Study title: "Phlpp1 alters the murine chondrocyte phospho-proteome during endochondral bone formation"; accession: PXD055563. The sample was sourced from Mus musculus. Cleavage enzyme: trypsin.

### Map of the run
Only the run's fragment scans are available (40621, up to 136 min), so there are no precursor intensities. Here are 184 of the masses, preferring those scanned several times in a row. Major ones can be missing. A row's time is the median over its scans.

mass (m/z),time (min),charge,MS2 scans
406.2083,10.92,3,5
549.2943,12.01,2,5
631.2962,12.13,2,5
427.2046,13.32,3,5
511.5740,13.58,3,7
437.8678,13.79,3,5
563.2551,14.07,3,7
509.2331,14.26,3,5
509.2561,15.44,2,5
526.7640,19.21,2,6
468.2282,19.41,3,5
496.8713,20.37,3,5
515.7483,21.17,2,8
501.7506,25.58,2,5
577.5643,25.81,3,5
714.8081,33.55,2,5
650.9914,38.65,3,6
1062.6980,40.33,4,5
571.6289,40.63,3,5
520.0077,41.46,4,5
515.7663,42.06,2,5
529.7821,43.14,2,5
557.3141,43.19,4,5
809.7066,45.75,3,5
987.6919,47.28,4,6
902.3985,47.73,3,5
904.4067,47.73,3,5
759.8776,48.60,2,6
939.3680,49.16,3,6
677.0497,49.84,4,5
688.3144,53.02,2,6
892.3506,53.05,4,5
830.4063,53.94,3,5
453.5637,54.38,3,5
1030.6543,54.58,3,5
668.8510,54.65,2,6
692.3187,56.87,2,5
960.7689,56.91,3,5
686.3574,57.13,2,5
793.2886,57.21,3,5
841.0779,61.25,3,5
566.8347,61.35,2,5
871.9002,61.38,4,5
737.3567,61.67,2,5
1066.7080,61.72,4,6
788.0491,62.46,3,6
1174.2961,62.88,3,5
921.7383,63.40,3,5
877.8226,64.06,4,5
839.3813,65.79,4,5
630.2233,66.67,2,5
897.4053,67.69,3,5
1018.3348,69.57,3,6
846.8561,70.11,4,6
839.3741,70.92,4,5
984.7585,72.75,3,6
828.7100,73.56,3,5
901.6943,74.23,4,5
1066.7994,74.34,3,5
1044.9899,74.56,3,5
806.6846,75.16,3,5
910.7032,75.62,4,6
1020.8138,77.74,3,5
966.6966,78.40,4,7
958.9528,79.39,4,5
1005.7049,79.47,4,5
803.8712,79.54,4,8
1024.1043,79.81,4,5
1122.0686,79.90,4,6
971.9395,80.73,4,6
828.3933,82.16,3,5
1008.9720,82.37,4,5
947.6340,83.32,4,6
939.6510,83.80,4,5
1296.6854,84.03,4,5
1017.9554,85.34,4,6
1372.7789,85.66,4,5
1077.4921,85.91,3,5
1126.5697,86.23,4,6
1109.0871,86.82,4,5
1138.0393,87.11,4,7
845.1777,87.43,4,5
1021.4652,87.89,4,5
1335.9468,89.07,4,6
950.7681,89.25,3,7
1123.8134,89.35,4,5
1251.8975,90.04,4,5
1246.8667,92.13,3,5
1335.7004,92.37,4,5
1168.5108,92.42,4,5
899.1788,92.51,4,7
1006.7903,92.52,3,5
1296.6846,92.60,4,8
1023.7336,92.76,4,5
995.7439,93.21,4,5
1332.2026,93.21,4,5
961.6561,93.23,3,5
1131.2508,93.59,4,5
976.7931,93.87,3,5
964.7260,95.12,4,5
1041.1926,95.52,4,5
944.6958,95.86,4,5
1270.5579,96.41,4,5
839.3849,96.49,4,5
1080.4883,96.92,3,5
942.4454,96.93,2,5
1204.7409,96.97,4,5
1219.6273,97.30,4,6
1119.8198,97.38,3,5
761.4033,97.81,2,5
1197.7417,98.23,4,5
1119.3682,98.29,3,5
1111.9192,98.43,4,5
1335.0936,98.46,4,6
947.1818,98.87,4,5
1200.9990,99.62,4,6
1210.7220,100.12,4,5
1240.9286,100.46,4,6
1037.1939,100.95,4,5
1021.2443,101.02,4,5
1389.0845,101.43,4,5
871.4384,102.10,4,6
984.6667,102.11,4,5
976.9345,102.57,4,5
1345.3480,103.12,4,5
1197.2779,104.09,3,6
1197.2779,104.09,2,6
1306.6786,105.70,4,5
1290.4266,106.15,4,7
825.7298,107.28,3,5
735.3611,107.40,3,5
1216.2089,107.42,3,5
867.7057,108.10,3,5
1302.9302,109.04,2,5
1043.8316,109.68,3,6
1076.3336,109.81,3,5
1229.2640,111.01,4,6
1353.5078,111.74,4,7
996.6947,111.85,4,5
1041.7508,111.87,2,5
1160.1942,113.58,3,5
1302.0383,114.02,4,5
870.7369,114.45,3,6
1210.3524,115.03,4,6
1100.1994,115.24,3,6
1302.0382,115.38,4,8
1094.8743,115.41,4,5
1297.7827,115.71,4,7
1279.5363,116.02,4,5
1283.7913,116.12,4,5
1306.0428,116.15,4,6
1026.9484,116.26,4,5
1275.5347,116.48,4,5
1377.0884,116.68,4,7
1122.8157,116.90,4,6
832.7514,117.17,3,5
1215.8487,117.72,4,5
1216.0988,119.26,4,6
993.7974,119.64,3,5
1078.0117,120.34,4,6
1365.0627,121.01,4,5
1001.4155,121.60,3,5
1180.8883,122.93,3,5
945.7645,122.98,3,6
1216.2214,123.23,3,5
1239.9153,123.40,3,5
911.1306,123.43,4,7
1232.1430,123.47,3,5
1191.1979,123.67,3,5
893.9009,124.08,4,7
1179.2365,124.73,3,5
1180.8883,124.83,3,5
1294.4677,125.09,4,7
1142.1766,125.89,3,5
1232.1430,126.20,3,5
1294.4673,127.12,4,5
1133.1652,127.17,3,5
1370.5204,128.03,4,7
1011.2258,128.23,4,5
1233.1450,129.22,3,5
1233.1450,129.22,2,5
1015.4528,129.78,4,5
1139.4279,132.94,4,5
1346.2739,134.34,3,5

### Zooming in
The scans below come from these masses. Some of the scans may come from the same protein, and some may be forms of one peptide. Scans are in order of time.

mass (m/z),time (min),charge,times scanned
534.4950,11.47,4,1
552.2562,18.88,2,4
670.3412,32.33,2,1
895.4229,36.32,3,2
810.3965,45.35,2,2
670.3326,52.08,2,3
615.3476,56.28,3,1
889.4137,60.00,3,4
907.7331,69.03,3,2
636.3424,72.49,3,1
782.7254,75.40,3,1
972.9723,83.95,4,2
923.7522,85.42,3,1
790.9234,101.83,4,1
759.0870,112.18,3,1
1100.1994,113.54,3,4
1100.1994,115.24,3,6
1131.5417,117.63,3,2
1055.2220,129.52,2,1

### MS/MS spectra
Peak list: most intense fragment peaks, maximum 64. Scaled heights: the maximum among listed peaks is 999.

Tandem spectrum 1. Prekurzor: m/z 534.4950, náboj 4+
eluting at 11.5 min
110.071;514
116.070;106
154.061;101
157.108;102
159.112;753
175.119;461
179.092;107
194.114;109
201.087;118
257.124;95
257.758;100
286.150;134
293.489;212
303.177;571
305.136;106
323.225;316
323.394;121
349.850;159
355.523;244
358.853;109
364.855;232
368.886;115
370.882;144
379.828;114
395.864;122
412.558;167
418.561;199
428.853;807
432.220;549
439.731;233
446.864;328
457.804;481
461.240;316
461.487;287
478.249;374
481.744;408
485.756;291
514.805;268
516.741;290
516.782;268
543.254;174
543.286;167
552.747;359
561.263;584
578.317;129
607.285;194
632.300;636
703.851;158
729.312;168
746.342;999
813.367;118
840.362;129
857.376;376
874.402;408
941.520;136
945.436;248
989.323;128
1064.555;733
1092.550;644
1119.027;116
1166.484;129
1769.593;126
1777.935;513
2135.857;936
Ranking:
* (tmtpro)-SVS(ph)HGSNHAQNAEEQR	0.70
* (tmtpro)-SVSHGS(ph)NHAQNAEEQR	0.20
* (tmtpro)-S(ph)VSHGSNHAQNAEEQR	0.05
Too few site-determining ions to place the modification firmly.
From: Protein PRRC2C (Prrc2c, Q3TLH4)
Matched peaks for the leading candidate:
mz,ion
175.119,y1
303.177,y2
432.220,y3
561.263,y4
632.300,y5
746.342,y6
874.402,y7
945.436,y8
157.108,y1-H2O
286.150,y2-NH3
543.254,y4-H2O
729.312,y6-NH3
857.376,y7-NH3
478.249,b7-H3PO4 2+
1092.550,b8-H3PO4
110.071,imm(H)

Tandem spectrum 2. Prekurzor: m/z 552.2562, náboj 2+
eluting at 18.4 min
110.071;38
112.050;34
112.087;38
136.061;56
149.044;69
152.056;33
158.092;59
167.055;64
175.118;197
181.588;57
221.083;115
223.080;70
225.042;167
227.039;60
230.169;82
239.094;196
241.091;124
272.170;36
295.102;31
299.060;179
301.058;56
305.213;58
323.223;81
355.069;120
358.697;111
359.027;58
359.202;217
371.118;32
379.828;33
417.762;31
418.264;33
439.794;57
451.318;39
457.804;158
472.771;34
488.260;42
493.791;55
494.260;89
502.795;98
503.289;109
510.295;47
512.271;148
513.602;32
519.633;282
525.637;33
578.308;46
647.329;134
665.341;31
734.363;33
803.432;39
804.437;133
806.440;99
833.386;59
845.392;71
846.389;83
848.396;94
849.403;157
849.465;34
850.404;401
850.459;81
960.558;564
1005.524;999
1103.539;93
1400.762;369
Ranking: unknown

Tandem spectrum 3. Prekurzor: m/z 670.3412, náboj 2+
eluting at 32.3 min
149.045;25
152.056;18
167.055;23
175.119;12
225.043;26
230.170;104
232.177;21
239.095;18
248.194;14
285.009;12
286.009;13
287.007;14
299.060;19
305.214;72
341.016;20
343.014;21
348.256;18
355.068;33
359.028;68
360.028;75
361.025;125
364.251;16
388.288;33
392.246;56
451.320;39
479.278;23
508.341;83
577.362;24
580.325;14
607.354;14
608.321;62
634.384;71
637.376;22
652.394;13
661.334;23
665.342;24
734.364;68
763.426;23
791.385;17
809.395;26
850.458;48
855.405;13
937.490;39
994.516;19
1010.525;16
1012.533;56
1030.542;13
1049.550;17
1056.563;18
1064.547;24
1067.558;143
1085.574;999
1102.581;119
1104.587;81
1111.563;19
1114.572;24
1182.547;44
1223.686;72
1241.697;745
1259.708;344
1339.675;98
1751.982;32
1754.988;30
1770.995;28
Ranking:
* (tmtpro)-SSEGS(ph)GK(tmtpro)	0.90
From: 1-phosphatidylinositol 4,5-bisphosphate phosphodiesterase beta-1 (Plcb1, Q9Z1B3)
Matched peaks:
mz,ion
451.320,y1
508.341,y2
392.246,b1
479.278,b2
608.321,b3
665.342,b4
577.362,y3-H3PO4
634.384,y4-H3PO4
763.426,y5-H3PO4
850.458,y6-H3PO4
734.364,b5-H3PO4
791.385,b6-H3PO4
364.251,a1
580.325,a3
661.334,p-H2O 2+
1339.675,p
305.214,cleaved tag

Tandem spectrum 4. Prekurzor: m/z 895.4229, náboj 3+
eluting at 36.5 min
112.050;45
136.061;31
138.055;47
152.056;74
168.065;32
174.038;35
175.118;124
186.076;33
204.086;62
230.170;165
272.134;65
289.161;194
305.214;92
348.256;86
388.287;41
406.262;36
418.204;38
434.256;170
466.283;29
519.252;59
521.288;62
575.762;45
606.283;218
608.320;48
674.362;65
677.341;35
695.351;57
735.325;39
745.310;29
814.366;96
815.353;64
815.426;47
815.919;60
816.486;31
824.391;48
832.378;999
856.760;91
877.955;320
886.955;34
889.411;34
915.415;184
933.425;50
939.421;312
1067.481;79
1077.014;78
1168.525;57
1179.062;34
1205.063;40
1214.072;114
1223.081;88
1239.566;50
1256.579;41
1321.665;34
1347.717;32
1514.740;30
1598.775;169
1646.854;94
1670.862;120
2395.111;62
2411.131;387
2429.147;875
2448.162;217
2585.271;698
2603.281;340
Ranking:
* (tmtpro)-ESSSEDQTAK(tmtpro)T(ph)PESTENR	0.99
From: Protein PRRC2C (Prrc2c, Q3TLH4)
Matched peaks:
mz,ion
175.118,y1
289.161,y2
418.204,y3
519.252,y4
606.283,y5
735.325,y6
832.378,y7
434.256,b1
521.288,b2
608.320,b3
695.351,b4
824.391,b5
939.421,b6
1067.481,b7
1168.525,b8
1239.566,b9
272.134,y2-NH3
814.366,y7-H2O
815.353,y7-NH3
915.415,y8-H3PO4
1347.717,y9-H3PO4
674.362,y9-H3PO4 2+
1077.014,y17-H3PO4 2+
677.341,b4-H2O
877.955,b11-H3PO4 2+
406.262,a1
889.411,p-H2O 3+
305.214,cleaved tag

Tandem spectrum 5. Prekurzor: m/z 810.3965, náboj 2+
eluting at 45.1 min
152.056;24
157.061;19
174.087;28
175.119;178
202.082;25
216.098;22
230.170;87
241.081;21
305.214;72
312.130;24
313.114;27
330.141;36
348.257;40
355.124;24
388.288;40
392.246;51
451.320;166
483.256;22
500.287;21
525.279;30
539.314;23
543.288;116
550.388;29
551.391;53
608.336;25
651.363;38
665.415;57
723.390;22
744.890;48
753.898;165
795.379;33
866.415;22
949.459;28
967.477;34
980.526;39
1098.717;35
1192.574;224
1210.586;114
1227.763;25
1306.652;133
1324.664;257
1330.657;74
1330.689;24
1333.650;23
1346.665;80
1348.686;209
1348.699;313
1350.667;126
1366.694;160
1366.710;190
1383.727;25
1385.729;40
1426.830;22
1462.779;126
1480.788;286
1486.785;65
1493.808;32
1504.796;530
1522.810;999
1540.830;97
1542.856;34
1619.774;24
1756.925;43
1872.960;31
Ranking:
* (tmtpro)-SFS(ph)SQRPGVDR	0.55
* (tmtpro)-SFSS(ph)QRPGVDR	0.35
Too few site-determining ions to place the modification firmly.
From: Protein PRRC2C (Prrc2c, Q3TLH4)
Matched peaks for the leading candidate:
mz,ion
175.119,y1
543.288,y5
392.246,b1
539.314,b2
1330.657,b9
525.279,y5-H2O
608.336,b3-H3PO4
1619.774,p
305.214,cleaved tag

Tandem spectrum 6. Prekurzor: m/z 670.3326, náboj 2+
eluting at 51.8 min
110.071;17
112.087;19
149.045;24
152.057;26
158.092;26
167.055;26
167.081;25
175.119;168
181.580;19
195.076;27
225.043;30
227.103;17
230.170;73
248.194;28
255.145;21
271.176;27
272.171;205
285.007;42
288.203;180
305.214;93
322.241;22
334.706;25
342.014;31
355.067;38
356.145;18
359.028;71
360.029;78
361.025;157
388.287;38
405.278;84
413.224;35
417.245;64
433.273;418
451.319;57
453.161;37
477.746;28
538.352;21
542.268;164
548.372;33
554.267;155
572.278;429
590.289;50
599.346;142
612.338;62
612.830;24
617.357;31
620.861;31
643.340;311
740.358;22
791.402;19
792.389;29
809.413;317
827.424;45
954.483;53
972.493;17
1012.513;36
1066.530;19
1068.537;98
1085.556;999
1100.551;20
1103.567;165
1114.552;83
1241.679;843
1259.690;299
Ranking:
* (tmtpro)-QPS(ph)PEELR	0.99
From: Protein PRRC2C (Prrc2c, Q3TLH4)
Matched peaks:
mz,ion
175.119,y1
288.203,y2
417.245,y3
643.340,y5
433.273,b1
158.092,y1-NH3
271.176,y2-NH3
809.413,y7-H3PO4
599.346,b3-H3PO4
954.483,b6-H3PO4
405.278,a1
356.145,internal PEE
112.087,imm(R-NH3)
305.214,cleaved tag

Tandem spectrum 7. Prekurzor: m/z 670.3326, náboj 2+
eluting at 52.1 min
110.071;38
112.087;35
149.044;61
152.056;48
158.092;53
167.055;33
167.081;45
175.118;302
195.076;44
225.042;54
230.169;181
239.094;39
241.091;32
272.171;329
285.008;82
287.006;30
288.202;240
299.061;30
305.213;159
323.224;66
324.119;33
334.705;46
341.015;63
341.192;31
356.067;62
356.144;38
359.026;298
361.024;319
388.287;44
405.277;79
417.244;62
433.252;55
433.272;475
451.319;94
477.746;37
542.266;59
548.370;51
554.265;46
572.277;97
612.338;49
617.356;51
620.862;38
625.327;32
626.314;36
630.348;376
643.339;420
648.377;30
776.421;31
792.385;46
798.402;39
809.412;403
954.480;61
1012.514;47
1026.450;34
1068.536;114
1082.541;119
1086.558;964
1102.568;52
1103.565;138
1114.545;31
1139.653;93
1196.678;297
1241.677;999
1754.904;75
Same precursor as scan 6 and at about the same time. Recurring here: scan 6's b1, y1, y2, y3 and y5.
Ranking:
* (tmtpro)-QPS(ph)PEELR	0.99
From: Protein PRRC2C (Prrc2c, Q3TLH4)
Matched peaks:
mz,ion
175.118,y1
288.202,y2
417.244,y3
643.339,y5
433.272,b1
158.092,y1-NH3
625.327,y5-H2O
626.314,y5-NH3
809.412,y7-H3PO4
954.480,b6-H3PO4
405.277,a1
356.144,internal PEE
112.087,imm(R-NH3)
305.213,cleaved tag

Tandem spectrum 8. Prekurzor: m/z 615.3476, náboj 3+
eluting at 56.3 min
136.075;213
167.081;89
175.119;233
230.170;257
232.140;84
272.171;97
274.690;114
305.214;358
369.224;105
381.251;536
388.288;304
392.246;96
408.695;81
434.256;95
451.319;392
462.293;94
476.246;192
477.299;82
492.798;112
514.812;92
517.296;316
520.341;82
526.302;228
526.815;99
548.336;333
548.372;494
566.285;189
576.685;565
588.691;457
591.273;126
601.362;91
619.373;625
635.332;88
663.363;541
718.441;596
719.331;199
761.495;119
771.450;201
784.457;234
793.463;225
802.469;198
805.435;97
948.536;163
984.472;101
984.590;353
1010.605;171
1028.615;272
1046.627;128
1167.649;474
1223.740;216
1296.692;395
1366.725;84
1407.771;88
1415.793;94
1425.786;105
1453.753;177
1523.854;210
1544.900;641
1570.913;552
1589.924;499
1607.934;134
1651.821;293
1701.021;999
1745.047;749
Ranking:
* (tmtpro)-SGVAVPTS(ph)PK(tmtpro)GR	0.90
* (tmtpro)-SGVAVPT(ph)SPK(tmtpro)GR	0.10
Too few site-determining ions to place the modification firmly.
From: Programmed cell death protein 4 (Pdcd4, Q61823)
Matched peaks for the leading candidate:
mz,ion
175.119,y1
232.140,y2
761.495,y4
381.251,y4 2+
1296.692,y9
392.246,b1
548.336,b3
619.373,b4
718.441,b5
1028.615,y7-H3PO4
514.812,y7-H3PO4 2+
601.362,b4-H2O
520.341,a3
305.214,cleaved tag

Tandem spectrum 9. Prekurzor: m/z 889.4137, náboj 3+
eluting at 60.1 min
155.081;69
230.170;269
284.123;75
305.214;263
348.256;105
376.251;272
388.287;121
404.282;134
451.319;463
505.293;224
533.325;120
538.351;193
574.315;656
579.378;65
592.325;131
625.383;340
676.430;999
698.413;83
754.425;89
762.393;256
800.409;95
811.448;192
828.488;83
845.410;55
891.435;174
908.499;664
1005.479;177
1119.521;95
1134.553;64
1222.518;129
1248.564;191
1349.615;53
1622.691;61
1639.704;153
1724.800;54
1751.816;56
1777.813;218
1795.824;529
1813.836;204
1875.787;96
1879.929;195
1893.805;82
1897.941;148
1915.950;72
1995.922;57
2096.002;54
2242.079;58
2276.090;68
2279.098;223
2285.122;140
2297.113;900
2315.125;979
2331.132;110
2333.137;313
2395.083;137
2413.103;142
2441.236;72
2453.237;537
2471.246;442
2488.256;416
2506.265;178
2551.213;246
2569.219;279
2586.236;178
Ranking:
* (tmtpro)-VENDENNETLS(ph)EPGESSK(tmtpro)	0.95
From: Swi5-dependent recombination DNA repair protein 1 homolog (Sfr1, Q8BP27)
Matched peaks:
mz,ion
451.319,y1
538.351,y2
625.383,y3
754.425,y4
811.448,y5
908.499,y6
404.282,b1
533.325,b2
762.393,b4
891.435,b5
1005.479,b6
1119.521,b7
1248.564,b8
1349.615,b9
284.123,internal EPG
305.214,cleaved tag

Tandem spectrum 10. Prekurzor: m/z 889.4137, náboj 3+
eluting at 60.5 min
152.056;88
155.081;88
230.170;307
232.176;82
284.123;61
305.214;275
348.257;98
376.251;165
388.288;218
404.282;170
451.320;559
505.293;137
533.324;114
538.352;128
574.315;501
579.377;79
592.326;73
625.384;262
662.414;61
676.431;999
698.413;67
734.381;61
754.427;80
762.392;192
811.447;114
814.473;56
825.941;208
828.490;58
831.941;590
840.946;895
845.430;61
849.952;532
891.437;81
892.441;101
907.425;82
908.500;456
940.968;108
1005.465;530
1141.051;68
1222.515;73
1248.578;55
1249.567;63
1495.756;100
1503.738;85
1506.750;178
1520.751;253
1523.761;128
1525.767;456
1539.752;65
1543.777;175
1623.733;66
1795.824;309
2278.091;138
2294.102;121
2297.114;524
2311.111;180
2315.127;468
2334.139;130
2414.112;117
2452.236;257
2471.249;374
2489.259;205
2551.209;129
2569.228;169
The same precursor as scan 9 and at about the same time. Shared peaks include that scan's b4, b5, y1, y2, y3, y4, y5 and y6.
Ranking:
* (tmtpro)-VENDENNETLS(ph)EPGESSK(tmtpro)	0.60
* (tmtpro)-VENDENNET(ph)LSEPGESSK(tmtpro)	0.40
Too few site-determining ions to place the modification firmly.
From: Swi5-dependent recombination DNA repair protein 1 homolog (Sfr1, Q8BP27)
Matched peaks for the leading candidate:
mz,ion
451.320,y1
538.352,y2
625.384,y3
754.427,y4
811.447,y5
908.500,y6
404.282,b1
533.324,b2
762.392,b4
891.437,b5
284.123,internal EPG
305.214,cleaved tag

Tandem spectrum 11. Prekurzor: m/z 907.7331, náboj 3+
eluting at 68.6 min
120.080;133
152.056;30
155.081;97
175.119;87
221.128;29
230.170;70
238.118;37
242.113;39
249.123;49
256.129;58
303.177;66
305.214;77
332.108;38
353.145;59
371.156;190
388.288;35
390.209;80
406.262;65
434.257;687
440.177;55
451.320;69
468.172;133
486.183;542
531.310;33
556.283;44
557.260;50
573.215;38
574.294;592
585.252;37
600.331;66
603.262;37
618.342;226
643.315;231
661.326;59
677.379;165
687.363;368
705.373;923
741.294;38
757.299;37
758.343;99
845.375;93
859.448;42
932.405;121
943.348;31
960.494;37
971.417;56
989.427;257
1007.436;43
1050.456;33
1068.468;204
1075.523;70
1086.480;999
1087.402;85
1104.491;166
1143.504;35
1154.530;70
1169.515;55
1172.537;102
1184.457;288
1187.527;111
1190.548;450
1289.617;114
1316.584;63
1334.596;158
Ranking:
* (tmtpro)-EPSSPGTDDVFTPGSSDS(ph)PSSQR	0.98
From: Sodium/hydrogen exchanger 1 (Slc9a1, Q61165)
Matched peaks:
mz,ion
175.119,y1
303.177,y2
390.209,y3
574.294,y5
741.294,y6
943.348,y8
1087.402,y10
1184.457,y11
434.257,b1
531.310,b2
618.342,b3
705.373,b4
859.448,b6
960.494,b7
1075.523,b8
1190.548,b9
1289.617,b10
556.283,y5-H2O
643.315,y6-H3PO4
758.343,y7-H3PO4
845.375,y8-H3PO4
932.405,y9-H3PO4
989.427,y10-H3PO4
1086.480,y11-H3PO4
1187.527,y12-H3PO4
1334.596,y13-H3PO4
600.331,b3-H2O
687.363,b4-H2O
1172.537,b9-H2O
406.262,a1
677.379,a4
155.081,internal PG
221.128,internal FT-CO
238.118,internal PGT-H2O
242.113,internal SPG
249.123,internal FT
256.129,internal PGT
332.108,internal TDD
371.156,internal PGTD
486.183,internal PGTDD
585.252,internal PGTDDV
120.080,imm(F)
305.214,cleaved tag

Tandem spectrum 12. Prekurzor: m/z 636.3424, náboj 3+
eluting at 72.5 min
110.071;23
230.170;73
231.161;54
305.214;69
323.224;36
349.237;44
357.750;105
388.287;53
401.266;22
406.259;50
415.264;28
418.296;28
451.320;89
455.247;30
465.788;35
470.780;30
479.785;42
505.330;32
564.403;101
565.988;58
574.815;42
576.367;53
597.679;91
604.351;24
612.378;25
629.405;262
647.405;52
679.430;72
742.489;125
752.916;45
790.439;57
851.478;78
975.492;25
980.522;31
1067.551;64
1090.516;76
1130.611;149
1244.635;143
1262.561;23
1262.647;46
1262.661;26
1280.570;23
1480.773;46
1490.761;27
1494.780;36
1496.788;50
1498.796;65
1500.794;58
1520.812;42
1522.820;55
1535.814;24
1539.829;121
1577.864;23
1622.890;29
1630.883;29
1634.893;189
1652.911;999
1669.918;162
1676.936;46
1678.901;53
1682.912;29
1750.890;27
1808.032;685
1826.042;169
Ranking:
* (tmtpro)-RTNMC(cam)NFDIK(tmtpro)	0.60
* none of these	0.40
From: RIKEN cDNA 4930402K13 gene (4930402K13Rik, B1AW18), if the peptide is right
Matched peaks:
mz,ion
451.320,y1
564.403,y2
679.430,y3
231.161,b1 2+
305.214,cleaved tag

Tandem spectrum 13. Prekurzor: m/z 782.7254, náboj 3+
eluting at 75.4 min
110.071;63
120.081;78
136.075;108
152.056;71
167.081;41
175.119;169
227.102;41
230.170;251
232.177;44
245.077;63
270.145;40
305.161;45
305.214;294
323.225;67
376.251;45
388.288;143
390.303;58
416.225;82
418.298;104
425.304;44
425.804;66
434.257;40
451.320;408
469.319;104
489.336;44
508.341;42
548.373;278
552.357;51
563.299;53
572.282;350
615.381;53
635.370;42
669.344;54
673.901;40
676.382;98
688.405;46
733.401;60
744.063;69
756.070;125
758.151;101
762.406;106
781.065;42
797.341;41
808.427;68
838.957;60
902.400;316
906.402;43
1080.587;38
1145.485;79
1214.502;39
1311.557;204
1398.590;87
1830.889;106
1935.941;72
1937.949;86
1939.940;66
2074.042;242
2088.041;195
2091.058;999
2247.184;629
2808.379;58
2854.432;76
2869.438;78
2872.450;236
Ranking:
* (tmtpro)-LK(tmtpro)SPS(ph)QDNTDSYFR	0.99
From: RAS protein activator like 2 (Rasal2, E9PW37)
Matched peaks:
mz,ion
175.119,y1
572.282,y4
902.400,y7
1145.485,y9
418.298,b1
425.804,b2 2+
469.319,b3 2+
305.161,y2-NH3
1214.502,y10-H3PO4
1311.557,y11-H3PO4
1398.590,y12-H3PO4
1830.889,y13-H3PO4
552.357,b5-H3PO4 2+
673.901,b7-H3PO4 2+
838.957,b10-H3PO4 2+
390.303,a1
120.081,imm(F)
136.075,imm(Y)
305.214,cleaved tag

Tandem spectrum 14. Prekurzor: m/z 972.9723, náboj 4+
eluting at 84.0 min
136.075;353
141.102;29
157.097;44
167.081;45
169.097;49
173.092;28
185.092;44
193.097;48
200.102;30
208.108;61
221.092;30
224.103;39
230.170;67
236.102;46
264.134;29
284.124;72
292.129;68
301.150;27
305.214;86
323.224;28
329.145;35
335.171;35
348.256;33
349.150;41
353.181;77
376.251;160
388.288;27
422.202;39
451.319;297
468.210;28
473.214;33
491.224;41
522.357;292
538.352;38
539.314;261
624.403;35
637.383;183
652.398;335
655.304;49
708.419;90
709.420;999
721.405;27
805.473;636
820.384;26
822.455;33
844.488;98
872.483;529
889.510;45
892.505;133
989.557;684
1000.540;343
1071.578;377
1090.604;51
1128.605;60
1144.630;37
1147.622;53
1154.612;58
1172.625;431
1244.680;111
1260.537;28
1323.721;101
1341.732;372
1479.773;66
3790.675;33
Ranking:
* (tmtpro)-AYLGYQATPSGSSGSLSTSSSSS(ph)PPGTPSPADAK(tmtpro)	0.20
* (tmtpro)-AYLGYQATPSGS(ph)SGSLSTSSSSSPPGTPSPADAK(tmtpro)	0.10
* (tmtpro)-AYLGYQATPSGSSGS(ph)LSTSSSSSPPGTPSPADAK(tmtpro)	0.10
* (tmtpro)-AYLGYQATPS(ph)GSSGSLSTSSSSSPPGTPSPADAK(tmtpro)	0.10
* none of these	0.50
Too few site-determining ions to place the modification firmly.
From: CCAAT/enhancer-binding protein beta (Cebpb, P28033), if the peptide is right
Matched peaks for the leading candidate:
mz,ion
451.319,y1
522.357,y2
637.383,y3
708.419,y4
805.473,y5
892.505,y6
989.557,y7
1090.604,y8
1147.622,y9
1244.680,y10
1341.732,y11
376.251,b1
539.314,b2
652.398,b3
709.420,b4
872.483,b5
1000.540,b6
1071.578,b7
1172.625,b8
1323.721,y11-H2O
1154.612,b8-H2O
348.256,a1
624.403,a3
844.488,a5
1144.630,a8
141.102,internal PA-CO
157.097,internal PS-CO
167.081,internal PS-H2O
169.097,internal PA
173.092,internal AT
185.092,internal PS
193.097,internal GY-CO
200.102,internal QA
221.092,internal GY
264.134,internal YQ-CO
284.124,internal PAD
292.129,internal YQ
301.150,internal QAT
329.145,internal PSGS
349.150,internal GYQ
353.181,internal PPGT
468.210,internal PSPAD
136.075,imm(Y)
305.214,cleaved tag

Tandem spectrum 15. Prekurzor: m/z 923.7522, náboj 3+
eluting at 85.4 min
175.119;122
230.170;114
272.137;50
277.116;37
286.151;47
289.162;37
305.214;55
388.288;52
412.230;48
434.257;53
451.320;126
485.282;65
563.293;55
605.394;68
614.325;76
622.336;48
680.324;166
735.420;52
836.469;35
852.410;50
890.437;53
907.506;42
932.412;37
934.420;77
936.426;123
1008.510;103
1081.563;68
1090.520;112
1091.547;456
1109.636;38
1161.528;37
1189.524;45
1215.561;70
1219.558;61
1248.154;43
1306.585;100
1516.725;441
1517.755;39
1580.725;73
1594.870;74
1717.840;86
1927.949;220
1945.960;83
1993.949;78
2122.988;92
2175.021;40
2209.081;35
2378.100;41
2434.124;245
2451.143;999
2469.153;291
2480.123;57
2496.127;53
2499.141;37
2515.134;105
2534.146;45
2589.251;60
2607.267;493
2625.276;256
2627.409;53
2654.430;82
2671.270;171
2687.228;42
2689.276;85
Ranking:
* (tmtpro)-EMDTART(ph)PLSEAEFEEIM(ox)NR	0.98
From: Cleavage and polyadenylation specificity factor subunit 6 (Cpsf6, Q6NVF9)
Matched peaks:
mz,ion
175.119,y1
289.162,y2
1580.725,y13
434.257,b1
680.324,b3
852.410,b5
1008.510,b6
1189.524,b7
272.137,y2-NH3
485.282,y4-CH4SO
614.325,y5-CH4SO
890.437,y7-CH4SO
936.426,y7-H2O
1090.520,y9-CH4SO
1219.558,y10-CH4SO
1306.585,y11-CH4SO
1516.725,y13-CH4SO
1091.547,b7-H3PO4
1517.755,b11-H3PO4
1717.840,b13-H3PO4
1993.949,b15-H3PO4
2122.988,b16-H3PO4
1161.528,a7
305.214,cleaved tag

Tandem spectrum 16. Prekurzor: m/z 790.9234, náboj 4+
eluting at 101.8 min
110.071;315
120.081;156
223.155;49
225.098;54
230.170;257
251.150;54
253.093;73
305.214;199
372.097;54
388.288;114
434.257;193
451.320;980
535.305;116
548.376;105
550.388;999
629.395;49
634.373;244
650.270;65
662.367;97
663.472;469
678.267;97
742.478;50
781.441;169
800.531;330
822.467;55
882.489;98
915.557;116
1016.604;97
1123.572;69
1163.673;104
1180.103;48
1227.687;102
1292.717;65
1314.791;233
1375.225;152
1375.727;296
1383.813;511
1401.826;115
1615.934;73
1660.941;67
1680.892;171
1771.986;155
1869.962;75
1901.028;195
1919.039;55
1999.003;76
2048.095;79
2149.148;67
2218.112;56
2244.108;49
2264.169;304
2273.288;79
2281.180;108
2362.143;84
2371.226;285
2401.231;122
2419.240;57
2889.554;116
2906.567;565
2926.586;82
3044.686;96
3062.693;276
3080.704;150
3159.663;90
Ranking: no peptide assigned

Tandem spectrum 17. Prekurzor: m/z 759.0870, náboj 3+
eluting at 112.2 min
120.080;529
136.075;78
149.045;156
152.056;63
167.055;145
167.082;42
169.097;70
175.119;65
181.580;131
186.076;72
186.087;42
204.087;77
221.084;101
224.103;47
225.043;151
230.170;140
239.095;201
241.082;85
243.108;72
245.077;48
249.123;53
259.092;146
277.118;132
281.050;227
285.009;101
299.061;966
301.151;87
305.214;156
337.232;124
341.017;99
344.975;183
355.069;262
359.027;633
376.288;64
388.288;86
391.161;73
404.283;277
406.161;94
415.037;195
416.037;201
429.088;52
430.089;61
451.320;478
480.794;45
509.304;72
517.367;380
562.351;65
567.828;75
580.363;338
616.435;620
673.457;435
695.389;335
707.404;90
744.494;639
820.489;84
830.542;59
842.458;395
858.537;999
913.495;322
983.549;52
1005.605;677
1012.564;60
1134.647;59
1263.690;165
Ranking:
* (tmtpro)-VLVGANFEEVAFDEK(tmtpro)	0.99
From: Protein disulfide-isomerase (P4hb, P09103)
Matched peaks:
mz,ion
451.320,y1
580.363,y2
695.389,y3
842.458,y4
913.495,y5
1012.564,y6
404.283,b1
517.367,b2
616.435,b3
673.457,b4
744.494,b5
858.537,b6
1005.605,b7
1134.647,b8
1263.690,b9
562.351,y2-H2O
376.288,a1
830.542,a6
186.087,internal AN
241.082,internal EE-H2O
243.108,internal GAN
245.077,internal DE
249.123,internal FE-CO
259.092,internal EE
277.118,internal FE
391.161,internal NFE
406.161,internal FEE
120.080,imm(F)
305.214,cleaved tag

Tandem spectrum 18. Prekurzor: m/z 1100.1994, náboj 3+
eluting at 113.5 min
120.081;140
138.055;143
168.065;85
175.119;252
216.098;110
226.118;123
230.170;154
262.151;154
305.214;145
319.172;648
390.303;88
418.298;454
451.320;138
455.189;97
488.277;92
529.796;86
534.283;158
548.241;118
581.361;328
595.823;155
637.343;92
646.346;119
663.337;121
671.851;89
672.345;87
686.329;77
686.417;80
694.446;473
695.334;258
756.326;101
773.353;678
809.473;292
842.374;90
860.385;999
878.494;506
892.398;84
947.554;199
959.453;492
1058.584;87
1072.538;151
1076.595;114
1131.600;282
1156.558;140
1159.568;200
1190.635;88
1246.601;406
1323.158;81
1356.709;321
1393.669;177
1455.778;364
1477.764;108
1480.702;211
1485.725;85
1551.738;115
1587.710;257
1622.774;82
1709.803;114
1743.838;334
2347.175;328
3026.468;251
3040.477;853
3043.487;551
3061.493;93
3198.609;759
Ranking:
* (tmtpro)-IYIDS(ph)PTNTSISAASFSSLVSPQGGDGSR	0.99
From: Sphingomyelin phosphodiesterase 3 (Smpd3, Q9JJY3)
Matched peaks:
mz,ion
175.119,y1
262.151,y2
319.172,y3
548.241,y6
773.353,y8
860.385,y9
959.453,y10
1072.538,y11
1159.568,y12
1246.601,y13
1393.669,y14
1480.702,y15
1551.738,y16
1622.774,y17
1709.803,y18
418.298,b1
581.361,b2
694.446,b3
809.473,b4
756.326,y8-NH3
842.374,y9-H2O
878.494,b5-H3PO4
1076.595,b7-H3PO4
1156.558,b7-H2O
1190.635,b8-H3PO4
3026.468,b28-H3PO4
390.303,a1
216.098,internal TN
226.118,internal PQ
455.189,internal PQGGD
120.081,imm(F)
305.214,cleaved tag

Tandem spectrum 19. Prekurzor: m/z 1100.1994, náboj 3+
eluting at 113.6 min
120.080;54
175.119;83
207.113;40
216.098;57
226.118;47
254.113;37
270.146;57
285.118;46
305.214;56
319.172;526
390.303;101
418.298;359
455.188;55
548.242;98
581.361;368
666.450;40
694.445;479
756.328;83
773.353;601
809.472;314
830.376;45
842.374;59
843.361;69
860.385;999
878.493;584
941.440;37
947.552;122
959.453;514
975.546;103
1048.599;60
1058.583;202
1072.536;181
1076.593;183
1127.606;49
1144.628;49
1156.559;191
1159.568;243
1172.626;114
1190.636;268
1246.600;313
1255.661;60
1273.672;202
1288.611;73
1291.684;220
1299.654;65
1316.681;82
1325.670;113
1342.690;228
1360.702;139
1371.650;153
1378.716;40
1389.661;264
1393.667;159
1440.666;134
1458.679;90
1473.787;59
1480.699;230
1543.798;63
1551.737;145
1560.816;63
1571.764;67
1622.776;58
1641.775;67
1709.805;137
The same precursor as scan 18 and at about the same time. The peaks in common include scan 18's y11, y12, y13, y14, y15, y16, y17 and y18.
Ranking:
* (tmtpro)-IYIDS(ph)PTNTSISAASFSSLVSPQGGDGSR	0.99
From: Sphingomyelin phosphodiesterase 3 (Smpd3, Q9JJY3)
Matched peaks:
mz,ion
175.119,y1
319.172,y3
548.242,y6
773.353,y8
860.385,y9
959.453,y10
1072.536,y11
1159.568,y12
1246.600,y13
1393.667,y14
1480.699,y15
1551.737,y16
1622.776,y17
1709.805,y18
418.298,b1
581.361,b2
694.445,b3
809.472,b4
1288.611,b8
1389.661,b9
756.328,y8-NH3
842.374,y9-H2O
843.361,y9-NH3
941.440,y10-H2O
878.493,b5-H3PO4
975.546,b6-H3PO4
1076.593,b7-H3PO4
1156.559,b7-H2O
1190.636,b8-H3PO4
1291.684,b9-H3PO4
1371.650,b9-H2O
1378.716,b10-H3PO4
1458.679,b10-H2O
1571.764,b11-H2O
390.303,a1
666.450,a3
216.098,internal TN
226.118,internal PQ
455.188,internal PQGGD
120.080,imm(F)
305.214,cleaved tag

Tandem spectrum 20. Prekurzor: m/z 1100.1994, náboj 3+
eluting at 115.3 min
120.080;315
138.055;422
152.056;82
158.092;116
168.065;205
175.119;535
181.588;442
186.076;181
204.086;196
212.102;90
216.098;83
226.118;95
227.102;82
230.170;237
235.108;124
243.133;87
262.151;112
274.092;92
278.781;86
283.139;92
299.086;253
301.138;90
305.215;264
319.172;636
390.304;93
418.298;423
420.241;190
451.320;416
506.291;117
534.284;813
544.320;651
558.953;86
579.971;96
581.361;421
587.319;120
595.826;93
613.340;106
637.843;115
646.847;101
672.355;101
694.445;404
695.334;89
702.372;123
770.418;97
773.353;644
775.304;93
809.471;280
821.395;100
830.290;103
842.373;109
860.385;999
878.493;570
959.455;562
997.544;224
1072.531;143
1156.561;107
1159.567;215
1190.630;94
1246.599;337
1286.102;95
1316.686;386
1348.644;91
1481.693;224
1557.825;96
Same precursor as scan 18, but 2 min later. Shared peaks include scan 18's y2, y3, y8, y9, y10, y11, y12 and y13.
Ranking:
* (tmtpro)-IYIDS(ph)PTNTSISAASFSSLVSPQGGDGSR	0.98
From: Sphingomyelin phosphodiesterase 3 (Smpd3, Q9JJY3)
Matched peaks:
mz,ion
175.119,y1
262.151,y2
319.172,y3
773.353,y8
860.385,y9
959.455,y10
1072.531,y11
1159.567,y12
1246.599,y13
418.298,b1
581.361,b2
694.445,b3
809.471,b4
158.092,y1-NH3
842.373,y9-H2O
878.493,b5-H3PO4
1156.561,b7-H2O
1190.630,b8-H3PO4
390.304,a1
216.098,internal TN
226.118,internal PQ
235.108,internal SF
283.139,internal PQG
120.080,imm(F)
305.215,cleaved tag

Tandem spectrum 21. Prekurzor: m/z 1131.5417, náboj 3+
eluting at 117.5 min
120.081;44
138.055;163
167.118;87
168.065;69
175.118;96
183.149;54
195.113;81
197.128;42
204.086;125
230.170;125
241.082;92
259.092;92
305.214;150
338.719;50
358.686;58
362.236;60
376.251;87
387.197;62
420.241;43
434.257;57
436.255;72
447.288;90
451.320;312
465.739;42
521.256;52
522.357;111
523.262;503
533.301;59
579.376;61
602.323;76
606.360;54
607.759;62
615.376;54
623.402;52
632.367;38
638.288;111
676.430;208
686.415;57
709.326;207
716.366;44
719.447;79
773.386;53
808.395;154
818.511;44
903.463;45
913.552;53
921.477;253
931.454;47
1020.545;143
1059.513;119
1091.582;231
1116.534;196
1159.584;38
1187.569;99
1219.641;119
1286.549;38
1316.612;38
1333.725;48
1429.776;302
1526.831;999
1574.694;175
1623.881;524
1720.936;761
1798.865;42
Ranking:
* (tmtpro)-GGGGS(ph)GGGGTQGAEEEPPPPLQAVLVADSFNR	0.99
From: Translation initiation factor eIF2B subunit epsilon (Eif2b5, Q8CHW4)
Matched peaks:
mz,ion
175.118,y1
523.262,y4
638.288,y5
709.326,y6
808.395,y7
921.477,y8
1020.545,y9
1091.582,y10
1219.641,y11
1429.776,y13
1526.831,y14
1623.881,y15
1720.936,y16
362.236,b1
533.301,b4
903.463,y8-H2O
602.323,b5-H3PO4
716.366,b7-H3PO4
773.386,b8-H3PO4
931.454,b10-H3PO4
1059.513,b11-H3PO4
1116.534,b12-H3PO4
1187.569,b13-H3PO4
1316.612,b14-H3PO4
1574.694,b16-H3PO4
167.118,internal PP-CO
195.113,internal PP
241.082,internal EE-H2O
259.092,internal EE
436.255,internal PPLQ
606.360,internal PPLQAV
120.081,imm(F)
305.214,cleaved tag

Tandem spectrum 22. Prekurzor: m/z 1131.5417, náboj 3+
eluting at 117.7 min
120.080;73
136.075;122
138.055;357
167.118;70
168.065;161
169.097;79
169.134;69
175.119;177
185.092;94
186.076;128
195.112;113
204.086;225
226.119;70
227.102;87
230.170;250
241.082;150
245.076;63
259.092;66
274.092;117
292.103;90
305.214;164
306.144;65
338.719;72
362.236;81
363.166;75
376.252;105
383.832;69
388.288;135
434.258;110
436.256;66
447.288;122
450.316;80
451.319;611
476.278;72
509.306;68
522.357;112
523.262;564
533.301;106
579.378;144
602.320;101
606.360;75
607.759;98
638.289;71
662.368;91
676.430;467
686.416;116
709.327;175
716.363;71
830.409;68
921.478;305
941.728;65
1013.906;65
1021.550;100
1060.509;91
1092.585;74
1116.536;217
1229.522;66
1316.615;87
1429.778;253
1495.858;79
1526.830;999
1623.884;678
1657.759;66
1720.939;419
Same precursor as scan 21 and at about the same time. Recurring here: that scan's y4, y5, y6, y8, y13, y14, y15 and y16.
Ranking:
* (tmtpro)-GGGGS(ph)GGGGTQGAEEEPPPPLQAVLVADSFNR	0.95
From: Translation initiation factor eIF2B subunit epsilon (Eif2b5, Q8CHW4)
Matched peaks:
mz,ion
175.119,y1
523.262,y4
638.289,y5
709.327,y6
921.478,y8
1429.778,y13
1526.830,y14
1623.884,y15
1720.939,y16
362.236,b1
476.278,b3
533.301,b4
602.320,b5-H3PO4
716.363,b7-H3PO4
830.409,b9-H3PO4
1116.536,b12-H3PO4
1316.615,b14-H3PO4
167.118,internal PP-CO
195.112,internal PP
227.102,internal EP
241.082,internal EE-H2O
259.092,internal EE
436.256,internal PPLQ
509.306,internal PLQAV
606.360,internal PPLQAV
120.080,imm(F)
305.214,cleaved tag

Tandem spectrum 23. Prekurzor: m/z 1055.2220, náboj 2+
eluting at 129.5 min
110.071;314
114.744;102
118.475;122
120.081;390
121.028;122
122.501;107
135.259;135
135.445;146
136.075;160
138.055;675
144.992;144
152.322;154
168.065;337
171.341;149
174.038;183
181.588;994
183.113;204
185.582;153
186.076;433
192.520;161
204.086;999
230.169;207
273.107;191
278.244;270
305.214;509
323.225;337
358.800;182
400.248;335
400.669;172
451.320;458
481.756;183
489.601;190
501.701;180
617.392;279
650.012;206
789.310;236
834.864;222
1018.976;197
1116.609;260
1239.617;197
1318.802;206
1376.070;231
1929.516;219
Ranking: no confident match

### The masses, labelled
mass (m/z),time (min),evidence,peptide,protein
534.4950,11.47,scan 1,(tmtpro)-SVS(ph)HGSNHAQNAEEQR (site uncertain),Prrc2c
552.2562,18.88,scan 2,no label,-
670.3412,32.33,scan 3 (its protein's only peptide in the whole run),(tmtpro)-SSEGS(ph)GK(tmtpro),Plcb1 (rests on one peptide)
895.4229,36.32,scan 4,(tmtpro)-ESSSEDQTAK(tmtpro)T(ph)PESTENR,Prrc2c
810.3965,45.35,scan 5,(tmtpro)-SFS(ph)SQRPGVDR (site uncertain),Prrc2c
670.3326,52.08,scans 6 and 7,(tmtpro)-QPS(ph)PEELR,Prrc2c
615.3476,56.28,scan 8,(tmtpro)-SGVAVPTS(ph)PK(tmtpro)GR (site uncertain),Pdcd4
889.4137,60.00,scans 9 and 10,(tmtpro)-VENDENNETLS(ph)EPGESSK(tmtpro),Sfr1
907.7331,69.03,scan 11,(tmtpro)-EPSSPGTDDVFTPGSSDS(ph)PSSQR,Slc9a1
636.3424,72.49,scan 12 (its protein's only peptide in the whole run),(tmtpro)-RTNMC(cam)NFDIK(tmtpro) (uncertain),"RIKEN cDNA 4930402K13 gene (B1AW18), if the peptide is right (rests on one peptide)"
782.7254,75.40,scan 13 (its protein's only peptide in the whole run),(tmtpro)-LK(tmtpro)SPS(ph)QDNTDSYFR,Rasal2 (rests on one peptide)
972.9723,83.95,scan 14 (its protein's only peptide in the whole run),(tmtpro)-AYLGYQATPSGSSGSLSTSSSSS(ph)PPGTPSPADAK(tmtpro) (only a guess),"Cebpb, if the peptide is right (rests on one peptide)"
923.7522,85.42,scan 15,(tmtpro)-EMDTART(ph)PLSEAEFEEIM(ox)NR,Cpsf6
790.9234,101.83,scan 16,no label,-
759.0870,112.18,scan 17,(tmtpro)-VLVGANFEEVAFDEK(tmtpro),P4hb
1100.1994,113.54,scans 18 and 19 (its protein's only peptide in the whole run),(tmtpro)-IYIDS(ph)PTNTSISAASFSSLVSPQGGDGSR,Smpd3 (rests on one peptide)
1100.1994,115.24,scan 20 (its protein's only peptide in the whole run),(tmtpro)-IYIDS(ph)PTNTSISAASFSSLVSPQGGDGSR,Smpd3 (rests on one peptide)
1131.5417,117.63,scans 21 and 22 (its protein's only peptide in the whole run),(tmtpro)-GGGGS(ph)GGGGTQGAEEEPPPPLQAVLVADSFNR,Eif2b5 (rests on one peptide)
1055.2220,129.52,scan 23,no label,-

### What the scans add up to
- Scans 1, 4, 5, 6 and 7: 4 peptides of Protein PRRC2C (Prrc2c, Q3TLH4). These scans cover residues 348-365, 499-506, 899-914 and 1514-1524 of its 2846 residues.